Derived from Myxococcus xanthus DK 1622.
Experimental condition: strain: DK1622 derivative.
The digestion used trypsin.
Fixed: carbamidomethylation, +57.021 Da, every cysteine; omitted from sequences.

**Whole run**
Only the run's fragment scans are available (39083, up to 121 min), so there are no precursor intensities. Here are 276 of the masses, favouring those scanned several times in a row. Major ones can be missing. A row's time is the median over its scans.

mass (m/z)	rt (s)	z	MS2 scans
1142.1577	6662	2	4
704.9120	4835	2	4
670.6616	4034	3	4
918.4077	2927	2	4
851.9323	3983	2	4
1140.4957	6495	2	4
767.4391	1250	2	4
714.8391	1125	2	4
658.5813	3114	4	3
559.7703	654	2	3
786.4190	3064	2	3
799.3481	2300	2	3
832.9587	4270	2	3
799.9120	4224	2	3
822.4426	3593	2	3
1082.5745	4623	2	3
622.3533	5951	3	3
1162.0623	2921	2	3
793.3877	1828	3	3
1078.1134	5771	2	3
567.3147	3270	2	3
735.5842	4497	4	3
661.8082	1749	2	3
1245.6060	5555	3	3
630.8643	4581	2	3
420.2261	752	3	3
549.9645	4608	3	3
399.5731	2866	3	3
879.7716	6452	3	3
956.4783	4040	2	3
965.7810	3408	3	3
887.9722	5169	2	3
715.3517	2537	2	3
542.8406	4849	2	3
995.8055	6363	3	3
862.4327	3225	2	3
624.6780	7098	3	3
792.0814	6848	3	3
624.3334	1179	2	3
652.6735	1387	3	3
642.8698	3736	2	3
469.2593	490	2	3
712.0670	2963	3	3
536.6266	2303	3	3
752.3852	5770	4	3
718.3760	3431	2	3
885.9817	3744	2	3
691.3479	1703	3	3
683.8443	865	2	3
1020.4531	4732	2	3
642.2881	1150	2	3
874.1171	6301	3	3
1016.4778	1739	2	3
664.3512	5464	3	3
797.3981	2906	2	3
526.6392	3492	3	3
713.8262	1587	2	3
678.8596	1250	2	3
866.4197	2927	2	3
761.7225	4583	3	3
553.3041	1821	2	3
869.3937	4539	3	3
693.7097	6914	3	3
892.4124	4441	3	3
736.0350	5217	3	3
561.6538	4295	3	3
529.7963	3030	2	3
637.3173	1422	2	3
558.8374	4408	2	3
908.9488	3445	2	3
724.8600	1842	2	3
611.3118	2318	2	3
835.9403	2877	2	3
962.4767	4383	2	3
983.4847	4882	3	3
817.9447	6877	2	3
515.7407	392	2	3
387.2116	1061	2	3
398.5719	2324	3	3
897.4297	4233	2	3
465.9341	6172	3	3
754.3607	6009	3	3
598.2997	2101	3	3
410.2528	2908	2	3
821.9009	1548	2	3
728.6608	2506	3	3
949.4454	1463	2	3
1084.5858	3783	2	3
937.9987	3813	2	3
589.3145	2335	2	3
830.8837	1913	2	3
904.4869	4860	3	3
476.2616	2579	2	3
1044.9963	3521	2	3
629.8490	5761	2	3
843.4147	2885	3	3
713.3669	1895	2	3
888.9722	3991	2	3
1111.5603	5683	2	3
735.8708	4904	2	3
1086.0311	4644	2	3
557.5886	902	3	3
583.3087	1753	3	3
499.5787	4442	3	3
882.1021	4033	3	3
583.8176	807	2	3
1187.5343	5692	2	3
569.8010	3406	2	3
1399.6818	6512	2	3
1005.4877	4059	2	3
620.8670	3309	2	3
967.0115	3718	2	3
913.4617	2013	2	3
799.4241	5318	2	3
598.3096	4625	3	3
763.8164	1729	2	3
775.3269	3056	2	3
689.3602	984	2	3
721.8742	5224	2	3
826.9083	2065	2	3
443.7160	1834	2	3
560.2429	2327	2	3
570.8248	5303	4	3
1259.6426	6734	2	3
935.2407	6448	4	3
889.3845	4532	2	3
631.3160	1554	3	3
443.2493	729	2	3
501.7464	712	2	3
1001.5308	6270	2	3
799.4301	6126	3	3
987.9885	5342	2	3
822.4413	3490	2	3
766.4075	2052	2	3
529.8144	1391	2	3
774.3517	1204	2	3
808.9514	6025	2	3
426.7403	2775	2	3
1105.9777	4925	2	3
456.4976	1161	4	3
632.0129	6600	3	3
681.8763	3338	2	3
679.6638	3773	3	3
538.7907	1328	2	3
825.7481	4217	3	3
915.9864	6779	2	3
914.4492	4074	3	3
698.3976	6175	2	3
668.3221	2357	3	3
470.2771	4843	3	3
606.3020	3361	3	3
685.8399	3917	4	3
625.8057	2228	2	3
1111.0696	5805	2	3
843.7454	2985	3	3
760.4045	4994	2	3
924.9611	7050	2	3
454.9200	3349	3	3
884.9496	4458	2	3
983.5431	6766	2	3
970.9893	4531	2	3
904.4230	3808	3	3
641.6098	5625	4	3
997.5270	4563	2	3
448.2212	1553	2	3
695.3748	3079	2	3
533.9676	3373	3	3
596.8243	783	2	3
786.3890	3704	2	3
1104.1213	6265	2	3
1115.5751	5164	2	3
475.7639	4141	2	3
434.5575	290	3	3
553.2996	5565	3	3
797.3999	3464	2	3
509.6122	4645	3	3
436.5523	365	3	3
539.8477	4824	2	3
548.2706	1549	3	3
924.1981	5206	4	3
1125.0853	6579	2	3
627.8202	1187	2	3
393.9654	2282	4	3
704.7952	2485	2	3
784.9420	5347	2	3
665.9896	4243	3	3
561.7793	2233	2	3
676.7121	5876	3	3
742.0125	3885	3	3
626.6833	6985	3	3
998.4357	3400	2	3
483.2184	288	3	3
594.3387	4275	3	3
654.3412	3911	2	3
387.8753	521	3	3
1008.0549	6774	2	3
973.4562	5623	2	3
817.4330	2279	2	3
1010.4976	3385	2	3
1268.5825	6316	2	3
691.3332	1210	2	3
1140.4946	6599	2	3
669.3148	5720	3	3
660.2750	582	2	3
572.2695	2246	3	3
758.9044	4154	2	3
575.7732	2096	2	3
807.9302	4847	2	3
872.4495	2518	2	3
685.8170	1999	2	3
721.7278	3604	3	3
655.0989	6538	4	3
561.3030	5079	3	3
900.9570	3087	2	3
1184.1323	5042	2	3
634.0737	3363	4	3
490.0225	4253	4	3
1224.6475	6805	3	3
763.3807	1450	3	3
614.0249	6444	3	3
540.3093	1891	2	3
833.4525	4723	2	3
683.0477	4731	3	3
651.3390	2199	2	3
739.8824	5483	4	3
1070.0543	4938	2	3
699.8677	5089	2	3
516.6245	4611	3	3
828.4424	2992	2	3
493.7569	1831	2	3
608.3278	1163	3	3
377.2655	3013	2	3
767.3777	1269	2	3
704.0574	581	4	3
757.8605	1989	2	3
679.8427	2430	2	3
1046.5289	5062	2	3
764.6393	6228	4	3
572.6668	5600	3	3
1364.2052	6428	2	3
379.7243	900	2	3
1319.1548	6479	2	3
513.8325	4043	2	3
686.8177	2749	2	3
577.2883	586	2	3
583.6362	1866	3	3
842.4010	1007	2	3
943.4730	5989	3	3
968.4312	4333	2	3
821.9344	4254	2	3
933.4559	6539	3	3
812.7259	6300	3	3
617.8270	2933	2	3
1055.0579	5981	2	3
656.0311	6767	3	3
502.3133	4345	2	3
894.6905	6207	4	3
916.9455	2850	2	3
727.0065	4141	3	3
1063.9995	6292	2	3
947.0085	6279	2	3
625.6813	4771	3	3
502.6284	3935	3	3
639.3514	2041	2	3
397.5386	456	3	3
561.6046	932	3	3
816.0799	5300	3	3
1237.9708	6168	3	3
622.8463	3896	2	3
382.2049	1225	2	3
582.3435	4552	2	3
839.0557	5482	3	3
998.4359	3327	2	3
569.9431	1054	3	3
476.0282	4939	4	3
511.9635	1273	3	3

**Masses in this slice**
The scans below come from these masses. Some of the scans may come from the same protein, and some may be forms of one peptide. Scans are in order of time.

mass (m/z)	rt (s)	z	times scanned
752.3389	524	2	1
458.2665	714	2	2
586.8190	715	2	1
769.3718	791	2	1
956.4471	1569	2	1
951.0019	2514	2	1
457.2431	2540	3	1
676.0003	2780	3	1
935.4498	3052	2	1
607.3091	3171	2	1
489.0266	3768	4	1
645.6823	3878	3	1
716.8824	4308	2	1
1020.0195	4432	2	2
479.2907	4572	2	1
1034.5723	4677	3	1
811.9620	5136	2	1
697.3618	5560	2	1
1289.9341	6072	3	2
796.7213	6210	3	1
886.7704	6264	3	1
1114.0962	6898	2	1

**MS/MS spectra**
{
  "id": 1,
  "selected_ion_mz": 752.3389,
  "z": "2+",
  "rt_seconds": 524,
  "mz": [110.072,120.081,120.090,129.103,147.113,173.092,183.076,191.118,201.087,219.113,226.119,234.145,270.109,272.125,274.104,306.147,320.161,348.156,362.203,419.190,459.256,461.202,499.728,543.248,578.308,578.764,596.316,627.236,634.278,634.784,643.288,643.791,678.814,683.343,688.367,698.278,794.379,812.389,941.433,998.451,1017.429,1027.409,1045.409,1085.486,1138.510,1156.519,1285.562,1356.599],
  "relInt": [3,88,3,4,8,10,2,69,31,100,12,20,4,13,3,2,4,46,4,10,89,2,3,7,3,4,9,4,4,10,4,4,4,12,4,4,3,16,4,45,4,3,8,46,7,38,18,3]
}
Marked peaks: 147.11 y1, 234.15 y2, 362.20 y3, 459.26 y4, 596.32 y5, 683.34 y6, 812.39 y7, 941.43 y8, 998.45 y9, 499.73 y9++, 1085.49 y10, 543.25 y10++, 1156.52 y11, 578.76 y11++, 1285.56 y12, 643.29 y12++, 1356.60 y13, 678.81 y13++, 219.11 b2, 348.16 b3, 419.19 b4, 1045.41 b10, 129.10 y1-H2O, 578.31 y5-H2O, 794.38 y7-H2O, 1138.51 y11-H2O, 634.28 y12-H2O++, 1027.41 b10-H2O, 191.12 a2, 320.16 a3, 1017.43 a10, 173.09 internal AE-CO, 183.08 internal AE-H2O, 201.09 internal AE, 226.12 internal PQ, 272.13 internal AEA, 274.10 internal SGE, 110.07 Imm-H, 120.08 Imm-F, 643.79 y12++ isotope
Potential peptides:
1) FAEASGEESHPQSK [99%]
Protein: Chaperone protein DnaJ (dnaJ, Q1DEA7)

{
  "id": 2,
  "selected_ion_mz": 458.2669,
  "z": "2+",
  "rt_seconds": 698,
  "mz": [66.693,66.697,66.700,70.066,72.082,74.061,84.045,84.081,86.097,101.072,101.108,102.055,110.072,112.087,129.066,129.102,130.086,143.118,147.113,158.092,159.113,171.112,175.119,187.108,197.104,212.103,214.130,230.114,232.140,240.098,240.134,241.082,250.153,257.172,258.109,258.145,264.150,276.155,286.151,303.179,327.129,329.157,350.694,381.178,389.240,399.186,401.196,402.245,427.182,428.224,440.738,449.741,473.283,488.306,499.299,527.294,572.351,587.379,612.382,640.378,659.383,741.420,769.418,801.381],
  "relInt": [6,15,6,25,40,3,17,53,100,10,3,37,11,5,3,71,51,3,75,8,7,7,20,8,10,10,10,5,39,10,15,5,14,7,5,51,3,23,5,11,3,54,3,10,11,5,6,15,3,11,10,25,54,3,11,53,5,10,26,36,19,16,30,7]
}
Marked peaks: -
Potential peptides: unidentified

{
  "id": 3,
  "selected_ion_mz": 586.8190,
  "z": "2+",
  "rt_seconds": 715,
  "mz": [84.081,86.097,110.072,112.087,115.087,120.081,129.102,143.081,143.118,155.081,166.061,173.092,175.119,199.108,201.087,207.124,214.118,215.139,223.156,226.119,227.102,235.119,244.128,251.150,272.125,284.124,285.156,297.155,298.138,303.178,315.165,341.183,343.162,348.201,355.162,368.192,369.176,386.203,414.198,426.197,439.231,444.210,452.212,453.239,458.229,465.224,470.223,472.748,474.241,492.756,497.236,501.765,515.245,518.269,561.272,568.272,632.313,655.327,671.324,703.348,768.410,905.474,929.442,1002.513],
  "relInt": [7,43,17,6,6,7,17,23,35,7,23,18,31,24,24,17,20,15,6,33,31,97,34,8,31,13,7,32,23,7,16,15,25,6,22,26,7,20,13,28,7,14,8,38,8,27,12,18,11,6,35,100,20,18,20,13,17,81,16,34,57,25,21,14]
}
Marked peaks: 175.12 y1, 303.18 y2, 518.27 y4, 655.33 y5, 768.41 y6, 905.47 y7, 453.24 y7++, 501.77 y8++, 492.76 y8-H2O++, 143.12 a2, 348.20 internal IPH, 86.10 Imm-L/I, 110.07 Imm-H, 112.09 Imm-R-NH3
Potential peptides:
1) GIPHLHSQQR [99%]
Protein: Chaperone protein DnaJ (dnaJ, Q1DEA7)
Looks chimeric with: LEPEAASGGGGAR (2+), giving 474.24 y6, 561.27 y7, 632.31 y8, 703.35 y9, 929.44 y11

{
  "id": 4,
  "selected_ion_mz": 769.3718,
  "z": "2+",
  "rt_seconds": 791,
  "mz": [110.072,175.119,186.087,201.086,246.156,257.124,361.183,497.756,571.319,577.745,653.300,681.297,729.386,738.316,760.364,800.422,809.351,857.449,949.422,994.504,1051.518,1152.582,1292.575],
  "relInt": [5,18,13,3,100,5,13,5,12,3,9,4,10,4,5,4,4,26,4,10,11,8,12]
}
Marked peaks: -
Potential peptides: unassigned

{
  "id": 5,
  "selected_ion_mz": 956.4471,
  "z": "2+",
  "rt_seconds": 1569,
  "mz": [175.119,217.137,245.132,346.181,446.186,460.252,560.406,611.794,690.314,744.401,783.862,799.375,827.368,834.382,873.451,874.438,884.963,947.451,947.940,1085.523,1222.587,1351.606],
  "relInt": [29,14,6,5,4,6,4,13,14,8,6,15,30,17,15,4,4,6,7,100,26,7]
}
Marked peaks: 175.12 y1, 460.25 y4, 744.40 y7, 873.45 y8, 1085.52 y10, 1222.59 y11, 611.79 y11++, 783.86 y14++, 834.38 y15++, 245.13 b2, 346.18 b3, 690.31 b6, 827.37 b7, 217.14 a2, 799.38 a7, 947.45 parent-H2O++, 947.94 parent-NH3++, 446.19 internal TSQE
Potential peptides:
1) MITSQEHPDEGQVAVDR [99%]
Protein: Probable ATP-binding protein YbiT (MXAN_0622, Q1DEN3)

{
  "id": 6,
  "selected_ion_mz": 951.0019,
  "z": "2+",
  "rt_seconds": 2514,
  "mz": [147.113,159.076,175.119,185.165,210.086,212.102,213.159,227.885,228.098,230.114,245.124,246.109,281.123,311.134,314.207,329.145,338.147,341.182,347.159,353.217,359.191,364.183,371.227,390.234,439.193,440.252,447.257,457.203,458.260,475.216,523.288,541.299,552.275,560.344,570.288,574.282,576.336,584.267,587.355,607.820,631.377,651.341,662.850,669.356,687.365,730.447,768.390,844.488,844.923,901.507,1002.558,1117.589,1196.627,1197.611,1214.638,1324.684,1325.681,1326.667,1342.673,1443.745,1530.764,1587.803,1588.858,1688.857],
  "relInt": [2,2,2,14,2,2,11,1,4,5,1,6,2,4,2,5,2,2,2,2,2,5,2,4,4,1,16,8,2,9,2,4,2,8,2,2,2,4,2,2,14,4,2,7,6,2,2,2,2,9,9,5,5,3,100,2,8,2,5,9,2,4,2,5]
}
Marked peaks: 147.11 y1, 390.23 y4, 447.26 y5, 560.34 y6, 631.38 y7, 730.45 y8, 844.49 y9, 901.51 y10, 1002.56 y11, 1117.59 y12, 1214.64 y13, 607.82 y13++, 1443.75 y15, 1530.76 y16, 1587.80 y17, 1688.86 y18, 844.92 y18++, 213.16 b2, 314.21 b3, 371.23 b4, 458.26 b5, 687.37 b7, 1196.63 y13-H2O, 1197.61 y13-NH3, 1324.68 y14-H2O, 1325.68 y14-NH3, 662.85 y14-H2O++, 353.22 b4-H2O, 440.25 b5-H2O, 541.30 b6-H2O, 669.36 b7-H2O, 185.17 a2, 159.08 internal TG, 212.10 internal TQ-H2O, 228.10 internal TGS-H2O, 230.11 internal TQ, 246.11 internal TGS, 347.16 internal TGST, 584.27 internal PDTGNV
Potential peptides:
1) LVTGSTQPDTGNVALGGSVK [99%]
Protein: Probable ATP-binding protein YbiT (MXAN_0622, Q1DEN3)

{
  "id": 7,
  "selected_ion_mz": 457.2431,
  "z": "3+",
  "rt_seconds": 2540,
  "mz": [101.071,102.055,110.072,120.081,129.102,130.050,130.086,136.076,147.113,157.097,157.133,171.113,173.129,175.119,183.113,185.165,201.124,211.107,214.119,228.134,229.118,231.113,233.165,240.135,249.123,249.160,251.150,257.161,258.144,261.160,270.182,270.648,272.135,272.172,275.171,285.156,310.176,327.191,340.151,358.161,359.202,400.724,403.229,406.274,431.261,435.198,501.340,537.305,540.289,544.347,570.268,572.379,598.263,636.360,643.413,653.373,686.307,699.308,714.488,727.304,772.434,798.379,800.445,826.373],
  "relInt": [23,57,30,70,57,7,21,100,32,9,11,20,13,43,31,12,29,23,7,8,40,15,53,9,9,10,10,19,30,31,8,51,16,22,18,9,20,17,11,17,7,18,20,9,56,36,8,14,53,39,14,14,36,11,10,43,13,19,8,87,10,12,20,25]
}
Marked peaks: 147.11 y1, 275.17 y2, 431.26 y4, 544.35 y5, 643.41 y6, 272.14 b2, 435.20 b3, 598.26 b4, 727.30 b5, 826.37 b6, 129.10 y1-H2O, 130.09 y1-NH3, 257.16 y2-H2O, 258.14 y2-NH3, 570.27 a4, 699.31 a5, 798.38 a6, 270.18 internal VLG, 285.16 internal GVQ, 101.07 Imm-Q, 102.06 Imm-E, 136.08 Imm-Y
Potential peptides:
1) RDYYEVLGVQK [99%]
Protein: Chaperone protein DnaJ (dnaJ, Q1DEA7)

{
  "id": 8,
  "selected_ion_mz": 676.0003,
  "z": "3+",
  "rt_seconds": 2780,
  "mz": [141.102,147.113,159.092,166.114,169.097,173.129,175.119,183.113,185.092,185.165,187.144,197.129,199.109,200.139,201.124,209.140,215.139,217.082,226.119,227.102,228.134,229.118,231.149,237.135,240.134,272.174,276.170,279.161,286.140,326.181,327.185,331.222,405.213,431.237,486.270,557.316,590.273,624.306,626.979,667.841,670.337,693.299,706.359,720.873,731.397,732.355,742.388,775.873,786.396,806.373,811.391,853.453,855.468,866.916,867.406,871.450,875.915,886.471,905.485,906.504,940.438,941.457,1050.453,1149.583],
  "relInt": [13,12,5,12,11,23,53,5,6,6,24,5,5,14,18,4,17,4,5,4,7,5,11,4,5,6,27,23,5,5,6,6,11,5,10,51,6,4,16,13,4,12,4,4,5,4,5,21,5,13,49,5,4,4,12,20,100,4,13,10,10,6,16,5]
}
Marked peaks: 175.12 y1, 331.22 y2, 166.11 y2++, 557.32 y4, 279.16 y4++, 486.27 y8++, 667.84 y11++, 732.36 y12++, 775.87 y13++, 811.39 y14++, 875.92 y15++, 626.98 y16+++, 276.17 b2, 405.21 b3, 866.92 y15-H2O++, 867.41 y15-NH3++, 173.13 internal LS-CO, 183.11 internal LS-H2O, 199.11 internal PE-CO, 201.12 internal LS, 217.08 internal SE, 227.10 internal PE, 229.12 internal EV
Potential peptides:
1) FKEASEAYEVLSDPERR [99%]
Protein: Chaperone protein DnaJ (dnaJ, Q1DEA7)

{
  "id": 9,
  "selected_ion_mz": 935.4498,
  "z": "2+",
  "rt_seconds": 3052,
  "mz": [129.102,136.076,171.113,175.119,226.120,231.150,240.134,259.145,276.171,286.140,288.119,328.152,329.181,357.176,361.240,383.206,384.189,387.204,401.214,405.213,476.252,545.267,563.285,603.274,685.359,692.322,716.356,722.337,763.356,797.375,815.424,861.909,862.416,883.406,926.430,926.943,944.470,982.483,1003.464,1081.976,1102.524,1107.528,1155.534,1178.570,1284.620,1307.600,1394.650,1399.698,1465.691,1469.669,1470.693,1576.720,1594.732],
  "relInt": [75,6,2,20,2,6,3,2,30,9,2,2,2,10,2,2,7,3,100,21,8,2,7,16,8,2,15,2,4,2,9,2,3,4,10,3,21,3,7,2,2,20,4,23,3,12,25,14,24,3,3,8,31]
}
Against scan 8, this peptide measures about 156.09 Da lighter. Recurring here: scan 8's b2, b3 and y1. Shifted by that mass: scan 8's y4 to 401.21 (y3 here).
Marked peaks: 175.12 y1, 401.21 y3, 603.27 y5, 716.36 y6, 815.42 y7, 944.47 y8, 1107.53 y9, 1178.57 y10, 1307.60 y11, 1394.65 y12, 1465.69 y13, 1594.73 y14, 861.91 y15++, 276.17 b2, 405.21 b3, 476.25 b4, 563.29 b5, 692.32 b6, 763.36 b7, 926.43 b8, 1469.67 b13, 383.21 y3-H2O, 384.19 y3-NH3, 1576.72 y14-H2O, 259.15 b2-NH3, 387.20 b3-H2O, 545.27 b5-H2O, 926.94 parent-NH3++, 288.12 internal EAS, 329.18 internal KEA, 136.08 Imm-Y, 862.42 y15++ isotope
Potential peptides:
1) FKEASEAYEVLSDPER [99%]
Protein: Chaperone protein DnaJ (dnaJ, Q1DEA7)

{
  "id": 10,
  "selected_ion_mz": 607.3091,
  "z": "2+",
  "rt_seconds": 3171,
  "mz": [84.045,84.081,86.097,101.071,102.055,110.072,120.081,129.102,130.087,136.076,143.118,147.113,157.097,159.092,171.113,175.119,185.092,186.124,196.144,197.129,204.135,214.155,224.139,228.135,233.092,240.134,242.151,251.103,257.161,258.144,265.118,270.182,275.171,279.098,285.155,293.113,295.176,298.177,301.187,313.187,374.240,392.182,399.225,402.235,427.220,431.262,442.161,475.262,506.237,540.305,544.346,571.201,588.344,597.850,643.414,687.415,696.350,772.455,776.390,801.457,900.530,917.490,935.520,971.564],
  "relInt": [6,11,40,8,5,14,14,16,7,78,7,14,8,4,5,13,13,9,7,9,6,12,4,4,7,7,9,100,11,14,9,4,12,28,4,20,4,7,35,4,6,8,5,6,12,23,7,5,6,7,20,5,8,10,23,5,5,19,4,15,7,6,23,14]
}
Compared with scan 7, the neutral mass is about 156.10 Da lighter. Recurring here: scan 7's y1, y2, y4, y5 and y6. Moved by the same mass: that scan's b3 to 279.10 (b2 here), b4 to 442.16 (b3 here), b5 to 571.20 (b4 here).
Marked peaks: 147.11 y1, 275.17 y2, 374.24 y3, 431.26 y4, 544.35 y5, 643.41 y6, 772.46 y7, 935.52 y8, 279.10 b2, 442.16 b3, 571.20 b4, 129.10 y1-H2O, 130.09 y1-NH3, 257.16 y2-H2O, 258.14 y2-NH3, 251.10 a2, 143.12 internal LG-CO, 157.10 internal GV, 171.11 internal LG, 228.14 internal VQ, 265.12 internal YE-CO, 270.18 internal VLG, 285.16 internal GVQ, 293.11 internal YE, 392.18 internal YEV, 399.23 internal EVLG, 84.05 Imm-E-H2O, 84.08 Imm-K-NH3, 86.10 Imm-L/I, 101.07 Imm-Q, 102.06 Imm-E, 136.08 Imm-Y
Potential peptides:
1) DYYEVLGVQK [99%]
Protein: Chaperone protein DnaJ (dnaJ, Q1DEA7)

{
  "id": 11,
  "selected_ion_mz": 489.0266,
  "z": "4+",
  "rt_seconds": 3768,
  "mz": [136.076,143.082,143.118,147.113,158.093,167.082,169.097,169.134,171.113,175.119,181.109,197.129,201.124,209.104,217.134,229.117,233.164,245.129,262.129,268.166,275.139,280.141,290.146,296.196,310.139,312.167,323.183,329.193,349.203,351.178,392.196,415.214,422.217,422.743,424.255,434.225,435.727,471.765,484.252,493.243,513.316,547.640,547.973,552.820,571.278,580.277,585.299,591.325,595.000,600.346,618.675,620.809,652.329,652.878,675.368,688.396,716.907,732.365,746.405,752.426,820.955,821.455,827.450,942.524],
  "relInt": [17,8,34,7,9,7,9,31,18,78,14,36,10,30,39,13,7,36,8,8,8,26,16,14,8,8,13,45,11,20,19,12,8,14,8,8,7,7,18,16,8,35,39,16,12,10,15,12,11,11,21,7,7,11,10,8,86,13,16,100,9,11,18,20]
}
Marked peaks: 175.12 y1, 591.33 y5, 422.74 y7++, 552.82 y9++, 652.88 y11++, 688.40 y12++, 716.91 y13++, 752.43 y14++, 820.96 y15++, 547.64 y15+++, 595.00 y17+++, 618.68 y18+++, 171.11 b2, 158.09 y1-NH3, 329.19 y3-H2O, 827.45 y7-NH3, 143.12 a2, 143.08 internal AA, 181.11 internal AH-CO, 201.12 internal SL, 209.10 internal AH, 217.13 internal PF-CO, 245.13 internal PF, 280.14 internal AAH, 351.18 internal AAAH, 547.97 y15+++ isotope, 821.46 y15++ isotope
Potential peptides:
1) VAAAHAGASLFLPRPFTAR [99%]
Protein: Response regulator/GGDEF domain protein (MXAN_7362, Q1CVV3)

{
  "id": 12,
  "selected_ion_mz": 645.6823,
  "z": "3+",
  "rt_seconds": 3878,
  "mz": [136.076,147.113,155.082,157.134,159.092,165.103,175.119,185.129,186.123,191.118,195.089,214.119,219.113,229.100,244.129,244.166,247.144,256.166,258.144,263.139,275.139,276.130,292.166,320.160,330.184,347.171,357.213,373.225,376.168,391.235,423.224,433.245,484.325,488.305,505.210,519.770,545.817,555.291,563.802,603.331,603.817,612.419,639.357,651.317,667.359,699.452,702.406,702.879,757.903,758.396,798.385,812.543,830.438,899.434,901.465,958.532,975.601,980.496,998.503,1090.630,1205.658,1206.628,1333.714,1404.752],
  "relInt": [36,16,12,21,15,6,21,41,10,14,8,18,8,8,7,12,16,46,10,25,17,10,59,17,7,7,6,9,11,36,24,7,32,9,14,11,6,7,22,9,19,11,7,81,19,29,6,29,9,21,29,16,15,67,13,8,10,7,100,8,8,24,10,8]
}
Marked peaks: 175.12 y1, 484.33 y4, 612.42 y5, 699.45 y6, 812.54 y7, 975.60 y8, 488.31 y8++, 1090.63 y9, 545.82 y9++, 1205.66 y10, 603.33 y10++, 1333.71 y12, 667.36 y12++, 1404.75 y13, 702.88 y13++, 185.13 b2, 256.17 b3, 757.90 y14-H2O++, 758.40 y14-NH3++, 157.13 a2, 347.17 internal AFQ, 136.08 Imm-Y
Potential peptides:
1) LAAFQAGADDYLSKPVLR [99%]
Protein: Response regulator/GGDEF domain protein (MXAN_7362, Q1CVV3)
Looks chimeric with: YKVTFPMFEK (2+), giving 147.11 y1, 292.17 b2, 391.24 b3, 423.22 y3, 651.32 y5, 798.39 y6, 899.43 y7, 998.50 y8

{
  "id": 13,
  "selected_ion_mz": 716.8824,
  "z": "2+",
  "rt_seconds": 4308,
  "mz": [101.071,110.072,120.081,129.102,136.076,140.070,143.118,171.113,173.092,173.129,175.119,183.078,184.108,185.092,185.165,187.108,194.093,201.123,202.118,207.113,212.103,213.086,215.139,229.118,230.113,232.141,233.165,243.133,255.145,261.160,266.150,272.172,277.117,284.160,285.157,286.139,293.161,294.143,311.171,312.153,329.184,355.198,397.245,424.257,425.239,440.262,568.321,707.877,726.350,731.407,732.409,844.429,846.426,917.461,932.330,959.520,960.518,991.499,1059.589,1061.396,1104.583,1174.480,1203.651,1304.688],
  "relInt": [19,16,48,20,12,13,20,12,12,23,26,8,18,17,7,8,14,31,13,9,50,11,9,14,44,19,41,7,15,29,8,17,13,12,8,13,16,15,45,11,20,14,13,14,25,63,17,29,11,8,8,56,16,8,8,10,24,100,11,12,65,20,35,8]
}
Marked peaks: 175.12 y1, 272.17 y2, 440.26 y4, 568.32 y5, 844.43 y7, 991.50 y8, 1104.58 y9, 1203.65 y10, 1304.69 y11, 230.11 b2, 329.18 b3, 255.15 y2-NH3, 212.10 b2-H2O, 213.09 b2-NH3, 311.17 b3-H2O, 312.15 b3-NH3, 424.26 b4-H2O, 425.24 b4-NH3, 101.07 a1, 202.12 a2, 707.88 parent-H2O++, 173.13 internal TV-CO, 201.12 internal TV, 233.17 internal LF-CO, 261.16 internal LF, 266.15 internal PAP, 277.12 internal FE, 120.08 Imm-F
Potential peptides:
1) QTVLFEFQPAPR [99%]
Protein: Probable ATP-binding protein YbiT (MXAN_0622, Q1DEN3)

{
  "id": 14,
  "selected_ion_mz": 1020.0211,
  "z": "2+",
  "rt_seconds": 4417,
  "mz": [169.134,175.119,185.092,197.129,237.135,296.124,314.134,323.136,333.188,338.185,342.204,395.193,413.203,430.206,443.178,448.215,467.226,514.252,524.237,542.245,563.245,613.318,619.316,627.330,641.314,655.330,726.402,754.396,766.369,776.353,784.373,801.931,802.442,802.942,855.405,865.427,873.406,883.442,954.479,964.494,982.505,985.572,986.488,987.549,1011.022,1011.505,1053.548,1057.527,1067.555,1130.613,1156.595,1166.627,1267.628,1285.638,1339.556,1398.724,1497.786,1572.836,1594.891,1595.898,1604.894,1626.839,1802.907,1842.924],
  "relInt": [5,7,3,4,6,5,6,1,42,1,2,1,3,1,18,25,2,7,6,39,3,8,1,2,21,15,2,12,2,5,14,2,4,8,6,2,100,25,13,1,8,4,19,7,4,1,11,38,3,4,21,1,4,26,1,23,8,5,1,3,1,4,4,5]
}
Marked peaks: 175.12 y1, 333.19 y3, 448.22 y4, 563.25 y5, 776.35 y8, 873.41 y9, 986.49 y10, 1057.53 y11, 1156.60 y12, 1285.64 y13, 1398.72 y14, 1497.79 y15, 1626.84 y16, 197.13 b2, 413.20 b4, 542.25 b5, 641.31 b6, 754.40 b7, 883.44 b8, 982.51 b9, 1053.55 b10, 1166.63 b11, 430.21 y4-H2O, 1267.63 y13-H2O, 395.19 b4-H2O, 524.24 b5-H2O, 865.43 b8-H2O, 964.49 b9-H2O, 169.13 a2, 514.25 a5, 613.32 a6, 726.40 a7, 1011.02 parent-H2O++, 1011.51 parent-NH3++, 185.09 internal PS, 296.12 internal PSE-H2O, 314.13 internal PSE, 342.20 internal EVI, 443.18 internal PSEE, 655.33 internal PSEEVI
Potential peptides:
1) VPSEEVIEVAIPGGVDN[Deamidated]GTR [99%]
Protein: Chaperone protein DnaJ (dnaJ, Q1DEA7)

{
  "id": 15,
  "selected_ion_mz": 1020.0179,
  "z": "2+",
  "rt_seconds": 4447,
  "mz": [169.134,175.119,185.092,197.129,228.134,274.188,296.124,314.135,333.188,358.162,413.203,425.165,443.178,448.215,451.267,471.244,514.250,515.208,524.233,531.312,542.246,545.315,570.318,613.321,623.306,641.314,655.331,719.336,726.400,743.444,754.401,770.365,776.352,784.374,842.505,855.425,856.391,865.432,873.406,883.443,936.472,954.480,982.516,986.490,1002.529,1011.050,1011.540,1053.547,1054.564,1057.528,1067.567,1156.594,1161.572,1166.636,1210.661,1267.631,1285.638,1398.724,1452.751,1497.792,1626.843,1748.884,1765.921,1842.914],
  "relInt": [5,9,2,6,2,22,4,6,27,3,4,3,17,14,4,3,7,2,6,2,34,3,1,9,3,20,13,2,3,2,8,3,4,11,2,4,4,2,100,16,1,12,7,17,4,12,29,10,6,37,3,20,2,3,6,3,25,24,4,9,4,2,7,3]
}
The same precursor as scan 14. Shared peaks include scan 14's y9, y10, y11, y12, y13, y14, y15 and y16.
Marked peaks: 175.12 y1, 333.19 y3, 448.22 y4, 719.34 y7, 776.35 y8, 873.41 y9, 986.49 y10, 1057.53 y11, 1156.59 y12, 1285.64 y13, 1398.72 y14, 1497.79 y15, 1626.84 y16, 1842.91 y18, 197.13 b2, 413.20 b4, 542.25 b5, 641.31 b6, 754.40 b7, 883.44 b8, 982.52 b9, 1053.55 b10, 1166.64 b11, 1267.63 y13-H2O, 524.23 b5-H2O, 623.31 b6-H2O, 865.43 b8-H2O, 169.13 a2, 514.25 a5, 613.32 a6, 726.40 a7, 185.09 internal PS, 296.12 internal PSE-H2O, 314.14 internal PSE, 358.16 internal EEV, 443.18 internal PSEE, 471.24 internal EEVI, 655.33 internal PSEEVI
Potential peptides:
1) VPSEEVIEVAIPGGVDN[Deamidated]GTR [99%]
Protein: Chaperone protein DnaJ (dnaJ, Q1DEA7)

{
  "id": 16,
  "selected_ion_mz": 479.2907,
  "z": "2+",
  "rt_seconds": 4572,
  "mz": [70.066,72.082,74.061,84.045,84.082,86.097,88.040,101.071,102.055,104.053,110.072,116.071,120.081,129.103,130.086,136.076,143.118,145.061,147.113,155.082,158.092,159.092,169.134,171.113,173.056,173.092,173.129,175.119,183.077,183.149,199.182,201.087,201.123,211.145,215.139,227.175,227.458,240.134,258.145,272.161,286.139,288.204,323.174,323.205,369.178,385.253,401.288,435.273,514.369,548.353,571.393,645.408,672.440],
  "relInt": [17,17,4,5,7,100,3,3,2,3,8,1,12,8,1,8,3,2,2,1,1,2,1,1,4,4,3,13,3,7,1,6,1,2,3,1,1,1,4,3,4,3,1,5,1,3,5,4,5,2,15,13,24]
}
Marked peaks: 175.12 y1, 288.20 y2, 401.29 y3, 514.37 y4, 571.39 y5, 672.44 y6, 173.06 b2, 286.14 b3, 158.09 y1-NH3, 369.18 b4-H2O, 88.04 a1, 145.06 a2, 258.15 a3, 143.12 internal GL-CO, 171.11 internal GL, 199.18 internal LL-CO, 215.14 internal LT, 227.18 internal LL, 272.16 internal GLT, 74.06 Imm-T, 86.10 Imm-L/I
Potential peptides:
1) DGLTGLLLR [99%]
Protein: Response regulator/GGDEF domain protein (MXAN_7362, Q1CVV3)

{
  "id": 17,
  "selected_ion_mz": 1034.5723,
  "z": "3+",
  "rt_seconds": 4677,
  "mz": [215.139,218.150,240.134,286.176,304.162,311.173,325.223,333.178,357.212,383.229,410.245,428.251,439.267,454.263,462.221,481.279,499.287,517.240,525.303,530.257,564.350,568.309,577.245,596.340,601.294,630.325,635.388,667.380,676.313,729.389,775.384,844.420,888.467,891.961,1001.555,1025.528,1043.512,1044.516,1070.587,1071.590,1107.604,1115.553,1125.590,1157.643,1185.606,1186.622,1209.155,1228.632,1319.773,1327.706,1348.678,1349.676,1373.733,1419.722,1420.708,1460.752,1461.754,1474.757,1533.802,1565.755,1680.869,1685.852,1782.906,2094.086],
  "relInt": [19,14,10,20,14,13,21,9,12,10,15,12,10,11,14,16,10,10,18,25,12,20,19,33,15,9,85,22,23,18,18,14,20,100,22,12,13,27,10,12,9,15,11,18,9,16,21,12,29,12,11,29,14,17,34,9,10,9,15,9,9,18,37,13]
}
Marked peaks: 218.15 y2, 333.18 y3, 462.22 y4, 577.25 y5, 676.31 y6, 775.38 y7, 888.47 y8, 1001.56 y9, 1157.64 y11, 1373.73 y13, 1460.75 y14, 1685.85 y16, 1782.91 y17, 891.96 y17++, 1209.16 y24++, 215.14 b2, 286.18 b3, 357.21 b4, 428.25 b5, 499.29 b6, 1319.77 b15, 1107.60 b24++, 410.25 b5-H2O, 481.28 b6-H2O, 568.31 b7-H2O, 667.38 b8-H2O, 240.13 internal PAA, 311.17 internal PAAA, 325.22 internal PVK, 383.23 internal SVPV, 564.35 internal PVKPAA, 1461.75 y14 isotope
Potential peptides:
1) TLAAAASVPVKPAAAPPQSSEGVLLVVDEDAK [90%]
Protein: Response regulator/GGDEF domain protein (MXAN_7362, Q1CVV3)

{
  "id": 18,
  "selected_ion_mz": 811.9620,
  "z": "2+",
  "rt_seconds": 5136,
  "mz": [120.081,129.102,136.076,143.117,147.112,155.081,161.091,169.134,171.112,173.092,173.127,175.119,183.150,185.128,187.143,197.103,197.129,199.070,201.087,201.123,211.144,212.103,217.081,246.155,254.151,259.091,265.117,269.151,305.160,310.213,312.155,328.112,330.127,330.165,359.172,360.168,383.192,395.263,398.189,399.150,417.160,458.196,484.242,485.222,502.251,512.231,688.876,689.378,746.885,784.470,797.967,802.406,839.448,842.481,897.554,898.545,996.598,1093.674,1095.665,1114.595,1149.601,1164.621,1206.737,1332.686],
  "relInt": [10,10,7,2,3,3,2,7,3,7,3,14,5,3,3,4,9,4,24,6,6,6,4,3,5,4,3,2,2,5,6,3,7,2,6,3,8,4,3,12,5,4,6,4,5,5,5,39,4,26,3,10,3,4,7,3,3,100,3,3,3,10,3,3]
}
Marked peaks: 175.12 y1, 246.16 y2, 784.47 y8, 897.55 y9, 1093.67 y11, 1206.74 y12, 201.09 b2, 330.13 b3, 417.16 b4, 839.45 b8, 399.15 b4-H2O, 512.23 b5-H2O, 173.09 a2, 143.12 internal AV-CO, 169.13 internal PV-CO, 171.11 internal AV, 173.13 internal SL-CO, 183.15 internal LP-CO, 185.13 internal LA, 197.13 internal PV, 199.07 internal ES-H2O, 201.12 internal SL, 211.14 internal LP, 217.08 internal ES, 259.09 internal EE, 310.21 internal LPV, 312.16 internal ESL-H2O, 330.17 internal ESL, 395.26 internal LPLA
Potential peptides:
1) AEESLPVLPLAVTGAR [99%]
Protein: Response regulator/GGDEF domain protein (MXAN_7362, Q1CVV3)

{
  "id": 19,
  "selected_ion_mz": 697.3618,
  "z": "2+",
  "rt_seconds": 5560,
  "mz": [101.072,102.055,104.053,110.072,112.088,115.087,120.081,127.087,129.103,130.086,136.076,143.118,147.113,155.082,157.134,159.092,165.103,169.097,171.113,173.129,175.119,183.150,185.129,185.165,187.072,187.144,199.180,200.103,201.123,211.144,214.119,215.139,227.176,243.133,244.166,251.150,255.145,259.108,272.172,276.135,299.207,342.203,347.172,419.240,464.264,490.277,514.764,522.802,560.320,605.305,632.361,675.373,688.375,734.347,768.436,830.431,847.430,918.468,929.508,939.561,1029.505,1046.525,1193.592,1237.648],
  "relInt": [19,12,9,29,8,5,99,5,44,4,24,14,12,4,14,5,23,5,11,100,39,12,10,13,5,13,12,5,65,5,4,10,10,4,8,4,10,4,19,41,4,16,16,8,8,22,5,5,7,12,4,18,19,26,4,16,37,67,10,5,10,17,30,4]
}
Marked peaks: 175.12 y1, 272.17 y2, 419.24 y3, 490.28 y4, 605.31 y5, 734.35 y6, 847.43 y7, 918.47 y8, 1046.53 y9, 1193.59 y10, 201.12 b2, 255.15 y2-NH3, 1029.51 y9-NH3, 514.76 y9-H2O++, 173.13 a2, 157.13 internal AL-CO, 185.13 internal AL, 187.07 internal DA, 200.10 internal QA, 215.14 internal LE-CO, 243.13 internal LE, 276.14 internal FQ, 347.17 internal FQA, 101.07 Imm-Q, 102.06 Imm-E, 112.09 Imm-R-NH3, 120.08 Imm-F
Potential peptides:
1) TVFQALEDAFPR [99%]
Protein: Probable ATP-binding protein YbiT (MXAN_0622, Q1DEN3)

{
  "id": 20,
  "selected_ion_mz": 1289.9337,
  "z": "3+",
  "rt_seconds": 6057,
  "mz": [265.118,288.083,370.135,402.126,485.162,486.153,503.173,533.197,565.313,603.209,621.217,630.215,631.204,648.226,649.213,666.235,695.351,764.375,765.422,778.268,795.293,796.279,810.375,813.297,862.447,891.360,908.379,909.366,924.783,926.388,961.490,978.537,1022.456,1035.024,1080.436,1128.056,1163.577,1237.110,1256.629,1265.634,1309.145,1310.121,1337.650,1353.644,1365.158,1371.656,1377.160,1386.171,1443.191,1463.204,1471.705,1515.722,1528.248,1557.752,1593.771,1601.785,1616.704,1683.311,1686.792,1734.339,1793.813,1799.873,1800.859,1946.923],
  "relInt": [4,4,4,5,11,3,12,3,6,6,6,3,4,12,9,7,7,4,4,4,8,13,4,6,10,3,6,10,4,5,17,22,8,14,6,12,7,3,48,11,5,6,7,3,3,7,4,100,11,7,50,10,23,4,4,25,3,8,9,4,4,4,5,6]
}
Marked peaks: -
Potential peptides: unknown

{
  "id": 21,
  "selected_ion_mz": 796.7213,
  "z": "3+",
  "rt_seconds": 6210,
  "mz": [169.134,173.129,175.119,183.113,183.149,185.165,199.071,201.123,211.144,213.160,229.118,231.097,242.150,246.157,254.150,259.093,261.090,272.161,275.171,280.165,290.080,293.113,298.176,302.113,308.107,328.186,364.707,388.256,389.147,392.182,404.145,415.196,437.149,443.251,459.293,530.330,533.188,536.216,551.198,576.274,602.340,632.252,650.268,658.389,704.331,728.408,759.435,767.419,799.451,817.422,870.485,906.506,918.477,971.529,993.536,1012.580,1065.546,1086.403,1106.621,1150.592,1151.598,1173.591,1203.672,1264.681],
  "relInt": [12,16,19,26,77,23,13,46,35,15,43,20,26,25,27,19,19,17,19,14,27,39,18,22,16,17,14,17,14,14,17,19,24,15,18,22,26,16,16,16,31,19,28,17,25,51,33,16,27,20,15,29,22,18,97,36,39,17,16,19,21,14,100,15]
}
Marked peaks: 275.17 y3, 388.26 y4, 459.29 y5, 530.33 y6, 658.39 y7, 759.44 y8, 906.51 y9, 993.54 y10, 1106.62 y11, 1203.67 y12, 602.34 y12++, 259.09 b2, 551.20 b4, 650.27 b5, 1086.40 b8, 201.12 y2-NH3, 404.15 b3-H2O, 533.19 b4-H2O, 632.25 b5-H2O, 231.10 a2, 242.15 internal ALG, 280.17 internal PIS-H2O, 298.18 internal PIS, 389.15 internal CEV, 392.18 internal YEV, 437.15 internal FCE, 536.22 internal EVFC
Potential peptides:
1) EEYEVFCEVPISFTQAALGAK [99%]
Protein: Chaperone protein DnaJ (dnaJ, Q1DEA7)

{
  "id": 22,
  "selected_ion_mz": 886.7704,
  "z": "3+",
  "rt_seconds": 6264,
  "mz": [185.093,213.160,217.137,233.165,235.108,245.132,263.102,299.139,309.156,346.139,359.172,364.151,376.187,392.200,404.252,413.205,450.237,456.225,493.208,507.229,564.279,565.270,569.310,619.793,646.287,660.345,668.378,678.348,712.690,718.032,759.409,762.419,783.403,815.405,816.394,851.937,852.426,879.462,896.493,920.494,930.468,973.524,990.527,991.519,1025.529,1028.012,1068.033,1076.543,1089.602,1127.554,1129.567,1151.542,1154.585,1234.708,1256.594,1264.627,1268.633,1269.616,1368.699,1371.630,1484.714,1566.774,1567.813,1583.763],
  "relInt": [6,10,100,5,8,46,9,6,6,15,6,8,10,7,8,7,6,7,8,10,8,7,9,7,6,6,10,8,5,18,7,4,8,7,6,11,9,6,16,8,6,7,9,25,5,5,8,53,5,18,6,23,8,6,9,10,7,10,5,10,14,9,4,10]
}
Marked peaks: 450.24 y4, 565.27 y5, 678.35 y6, 815.41 y7, 1127.55 y10, 564.28 y10++, 1256.59 y11, 1371.63 y12, 1484.71 y13, 1583.76 y14, 1028.01 y18++, 1076.54 y19++, 245.13 b2, 392.20 b3, 507.23 b4, 660.35 y6-H2O, 456.23 y8-H2O++, 619.79 y11-H2O++, 1068.03 y19-NH3++, 217.14 a2, 213.16 internal LV, 235.11 internal FD-CO, 263.10 internal FD, 309.16 internal PPN, 359.17 internal PNF, 376.19 internal LFD, 569.31 internal PPNFL, 668.38 internal PPNFLV
Potential peptides:
1) MLFDPPNFLVLDEPTNHLDMATK [99%]
Protein: Probable ATP-binding protein YbiT (MXAN_0622, Q1DEN3)
Looks chimeric with: VDTGCIVAFQPTVDYDIQMVSGIK (3+), giving 404.25 y4, 646.29 b6, 762.42 y7, 816.39 b8, 990.53 y9

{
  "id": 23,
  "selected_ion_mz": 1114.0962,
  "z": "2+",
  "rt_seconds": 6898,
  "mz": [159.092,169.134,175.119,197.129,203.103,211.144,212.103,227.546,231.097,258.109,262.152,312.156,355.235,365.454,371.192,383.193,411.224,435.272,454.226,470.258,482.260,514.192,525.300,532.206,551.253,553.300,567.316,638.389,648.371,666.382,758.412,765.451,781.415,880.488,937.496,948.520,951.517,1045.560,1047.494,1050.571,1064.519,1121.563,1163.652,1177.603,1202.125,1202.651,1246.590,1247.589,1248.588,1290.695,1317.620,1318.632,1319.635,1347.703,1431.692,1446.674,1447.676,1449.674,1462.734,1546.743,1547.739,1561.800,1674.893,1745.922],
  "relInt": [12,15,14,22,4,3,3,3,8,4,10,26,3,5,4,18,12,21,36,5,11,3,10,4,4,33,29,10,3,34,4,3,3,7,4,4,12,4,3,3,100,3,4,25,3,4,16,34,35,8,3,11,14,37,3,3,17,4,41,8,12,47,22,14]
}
Marked peaks: 175.12 y1, 435.27 y3, 1064.52 y10, 1177.60 y11, 1290.70 y12, 1347.70 y13, 1462.73 y14, 1561.80 y15, 781.42 y15++, 1674.89 y16, 1745.92 y17, 197.13 b2, 411.22 b4, 482.26 b5, 553.30 b6, 666.38 b7, 765.45 b8, 880.49 b9, 937.50 b10, 1050.57 b11, 1163.65 b12, 1047.49 y10-NH3, 648.37 b7-H2O, 169.13 a2, 525.30 a6, 638.39 a7, 211.14 internal LP, 258.11 internal DAA, 312.16 internal PVD, 355.24 internal AAIV, 371.19 internal DAAI, 383.19 internal PVDA, 454.23 internal PVDAA, 567.32 internal PVDAAI
Potential peptides:
1) VPVDAAIVDGLLPGMTGADFIR [98%]
Protein: Response regulator/GGDEF domain protein (MXAN_7362, Q1CVV3)
Looks chimeric with: TEWDFVEAPSQMLEEWAR (2+), giving 231.10 b2, 532.21 b4, 1246.59 y10, 1317.62 y11, 1446.67 y12

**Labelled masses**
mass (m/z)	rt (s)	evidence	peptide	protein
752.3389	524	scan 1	FAEASGEESHPQSK	dnaJ
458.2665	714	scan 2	unknown	-
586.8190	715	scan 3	GIPHLHSQQR	dnaJ
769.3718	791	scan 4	unknown	-
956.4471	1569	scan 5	MITSQEHPDEGQVAVDR	Probable ATP-binding protein YbiT (Q1DEN3)
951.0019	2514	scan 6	LVTGSTQPDTGNVALGGSVK	Probable ATP-binding protein YbiT (Q1DEN3)
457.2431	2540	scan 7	RDYYEVLGVQK	dnaJ
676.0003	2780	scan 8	FKEASEAYEVLSDPERR	dnaJ
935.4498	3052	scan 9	FKEASEAYEVLSDPER	dnaJ
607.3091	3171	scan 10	DYYEVLGVQK	dnaJ
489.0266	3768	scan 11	VAAAHAGASLFLPRPFTAR	Response regulator/GGDEF domain protein (Q1CVV3)
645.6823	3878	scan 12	LAAFQAGADDYLSKPVLR	Response regulator/GGDEF domain protein (Q1CVV3)
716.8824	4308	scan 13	QTVLFEFQPAPR	Probable ATP-binding protein YbiT (Q1DEN3)
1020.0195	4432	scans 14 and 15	VPSEEVIEVAIPGGVDN[Deamidated]GTR	dnaJ
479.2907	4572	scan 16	DGLTGLLLR	Response regulator/GGDEF domain protein (Q1CVV3)
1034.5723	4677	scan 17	TLAAAASVPVKPAAAPPQSSEGVLLVVDEDAK	Response regulator/GGDEF domain protein (Q1CVV3)
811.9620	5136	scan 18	AEESLPVLPLAVTGAR	Response regulator/GGDEF domain protein (Q1CVV3)
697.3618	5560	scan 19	TVFQALEDAFPR	Probable ATP-binding protein YbiT (Q1DEN3)
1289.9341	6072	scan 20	unknown	-
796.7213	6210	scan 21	EEYEVFCEVPISFTQAALGAK	dnaJ
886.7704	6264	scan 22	MLFDPPNFLVLDEPTNHLDMATK	Probable ATP-binding protein YbiT (Q1DEN3)
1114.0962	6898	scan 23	VPVDAAIVDGLLPGMTGADFIR	Response regulator/GGDEF domain protein (Q1CVV3)

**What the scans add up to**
- Scans 1, 3, 7, 8, 9, 10, 14, 15 and 21: 8 peptides of Chaperone protein DnaJ (dnaJ, Q1DEA7). These scans cover residues 9-19, 52-68, 213-232, 266-286, 316-325 and 351-364 of its 375 residues.
- Scans 5, 6, 13, 19 and 22: 5 peptides of Probable ATP-binding protein YbiT (MXAN_0622, Q1DEN3). These scans cover residues 46-62, 308-319, 369-388, 405-416 and 456-478 of its 540 residues.
- Scans 11, 12, 16, 17, 18 and 23: 6 peptides of Response regulator/GGDEF domain protein (MXAN_7362, Q1CVV3). These scans cover residues 46-67, 238-269, 327-342, 349-367, 474-491 and 515-523 of its 673 residues.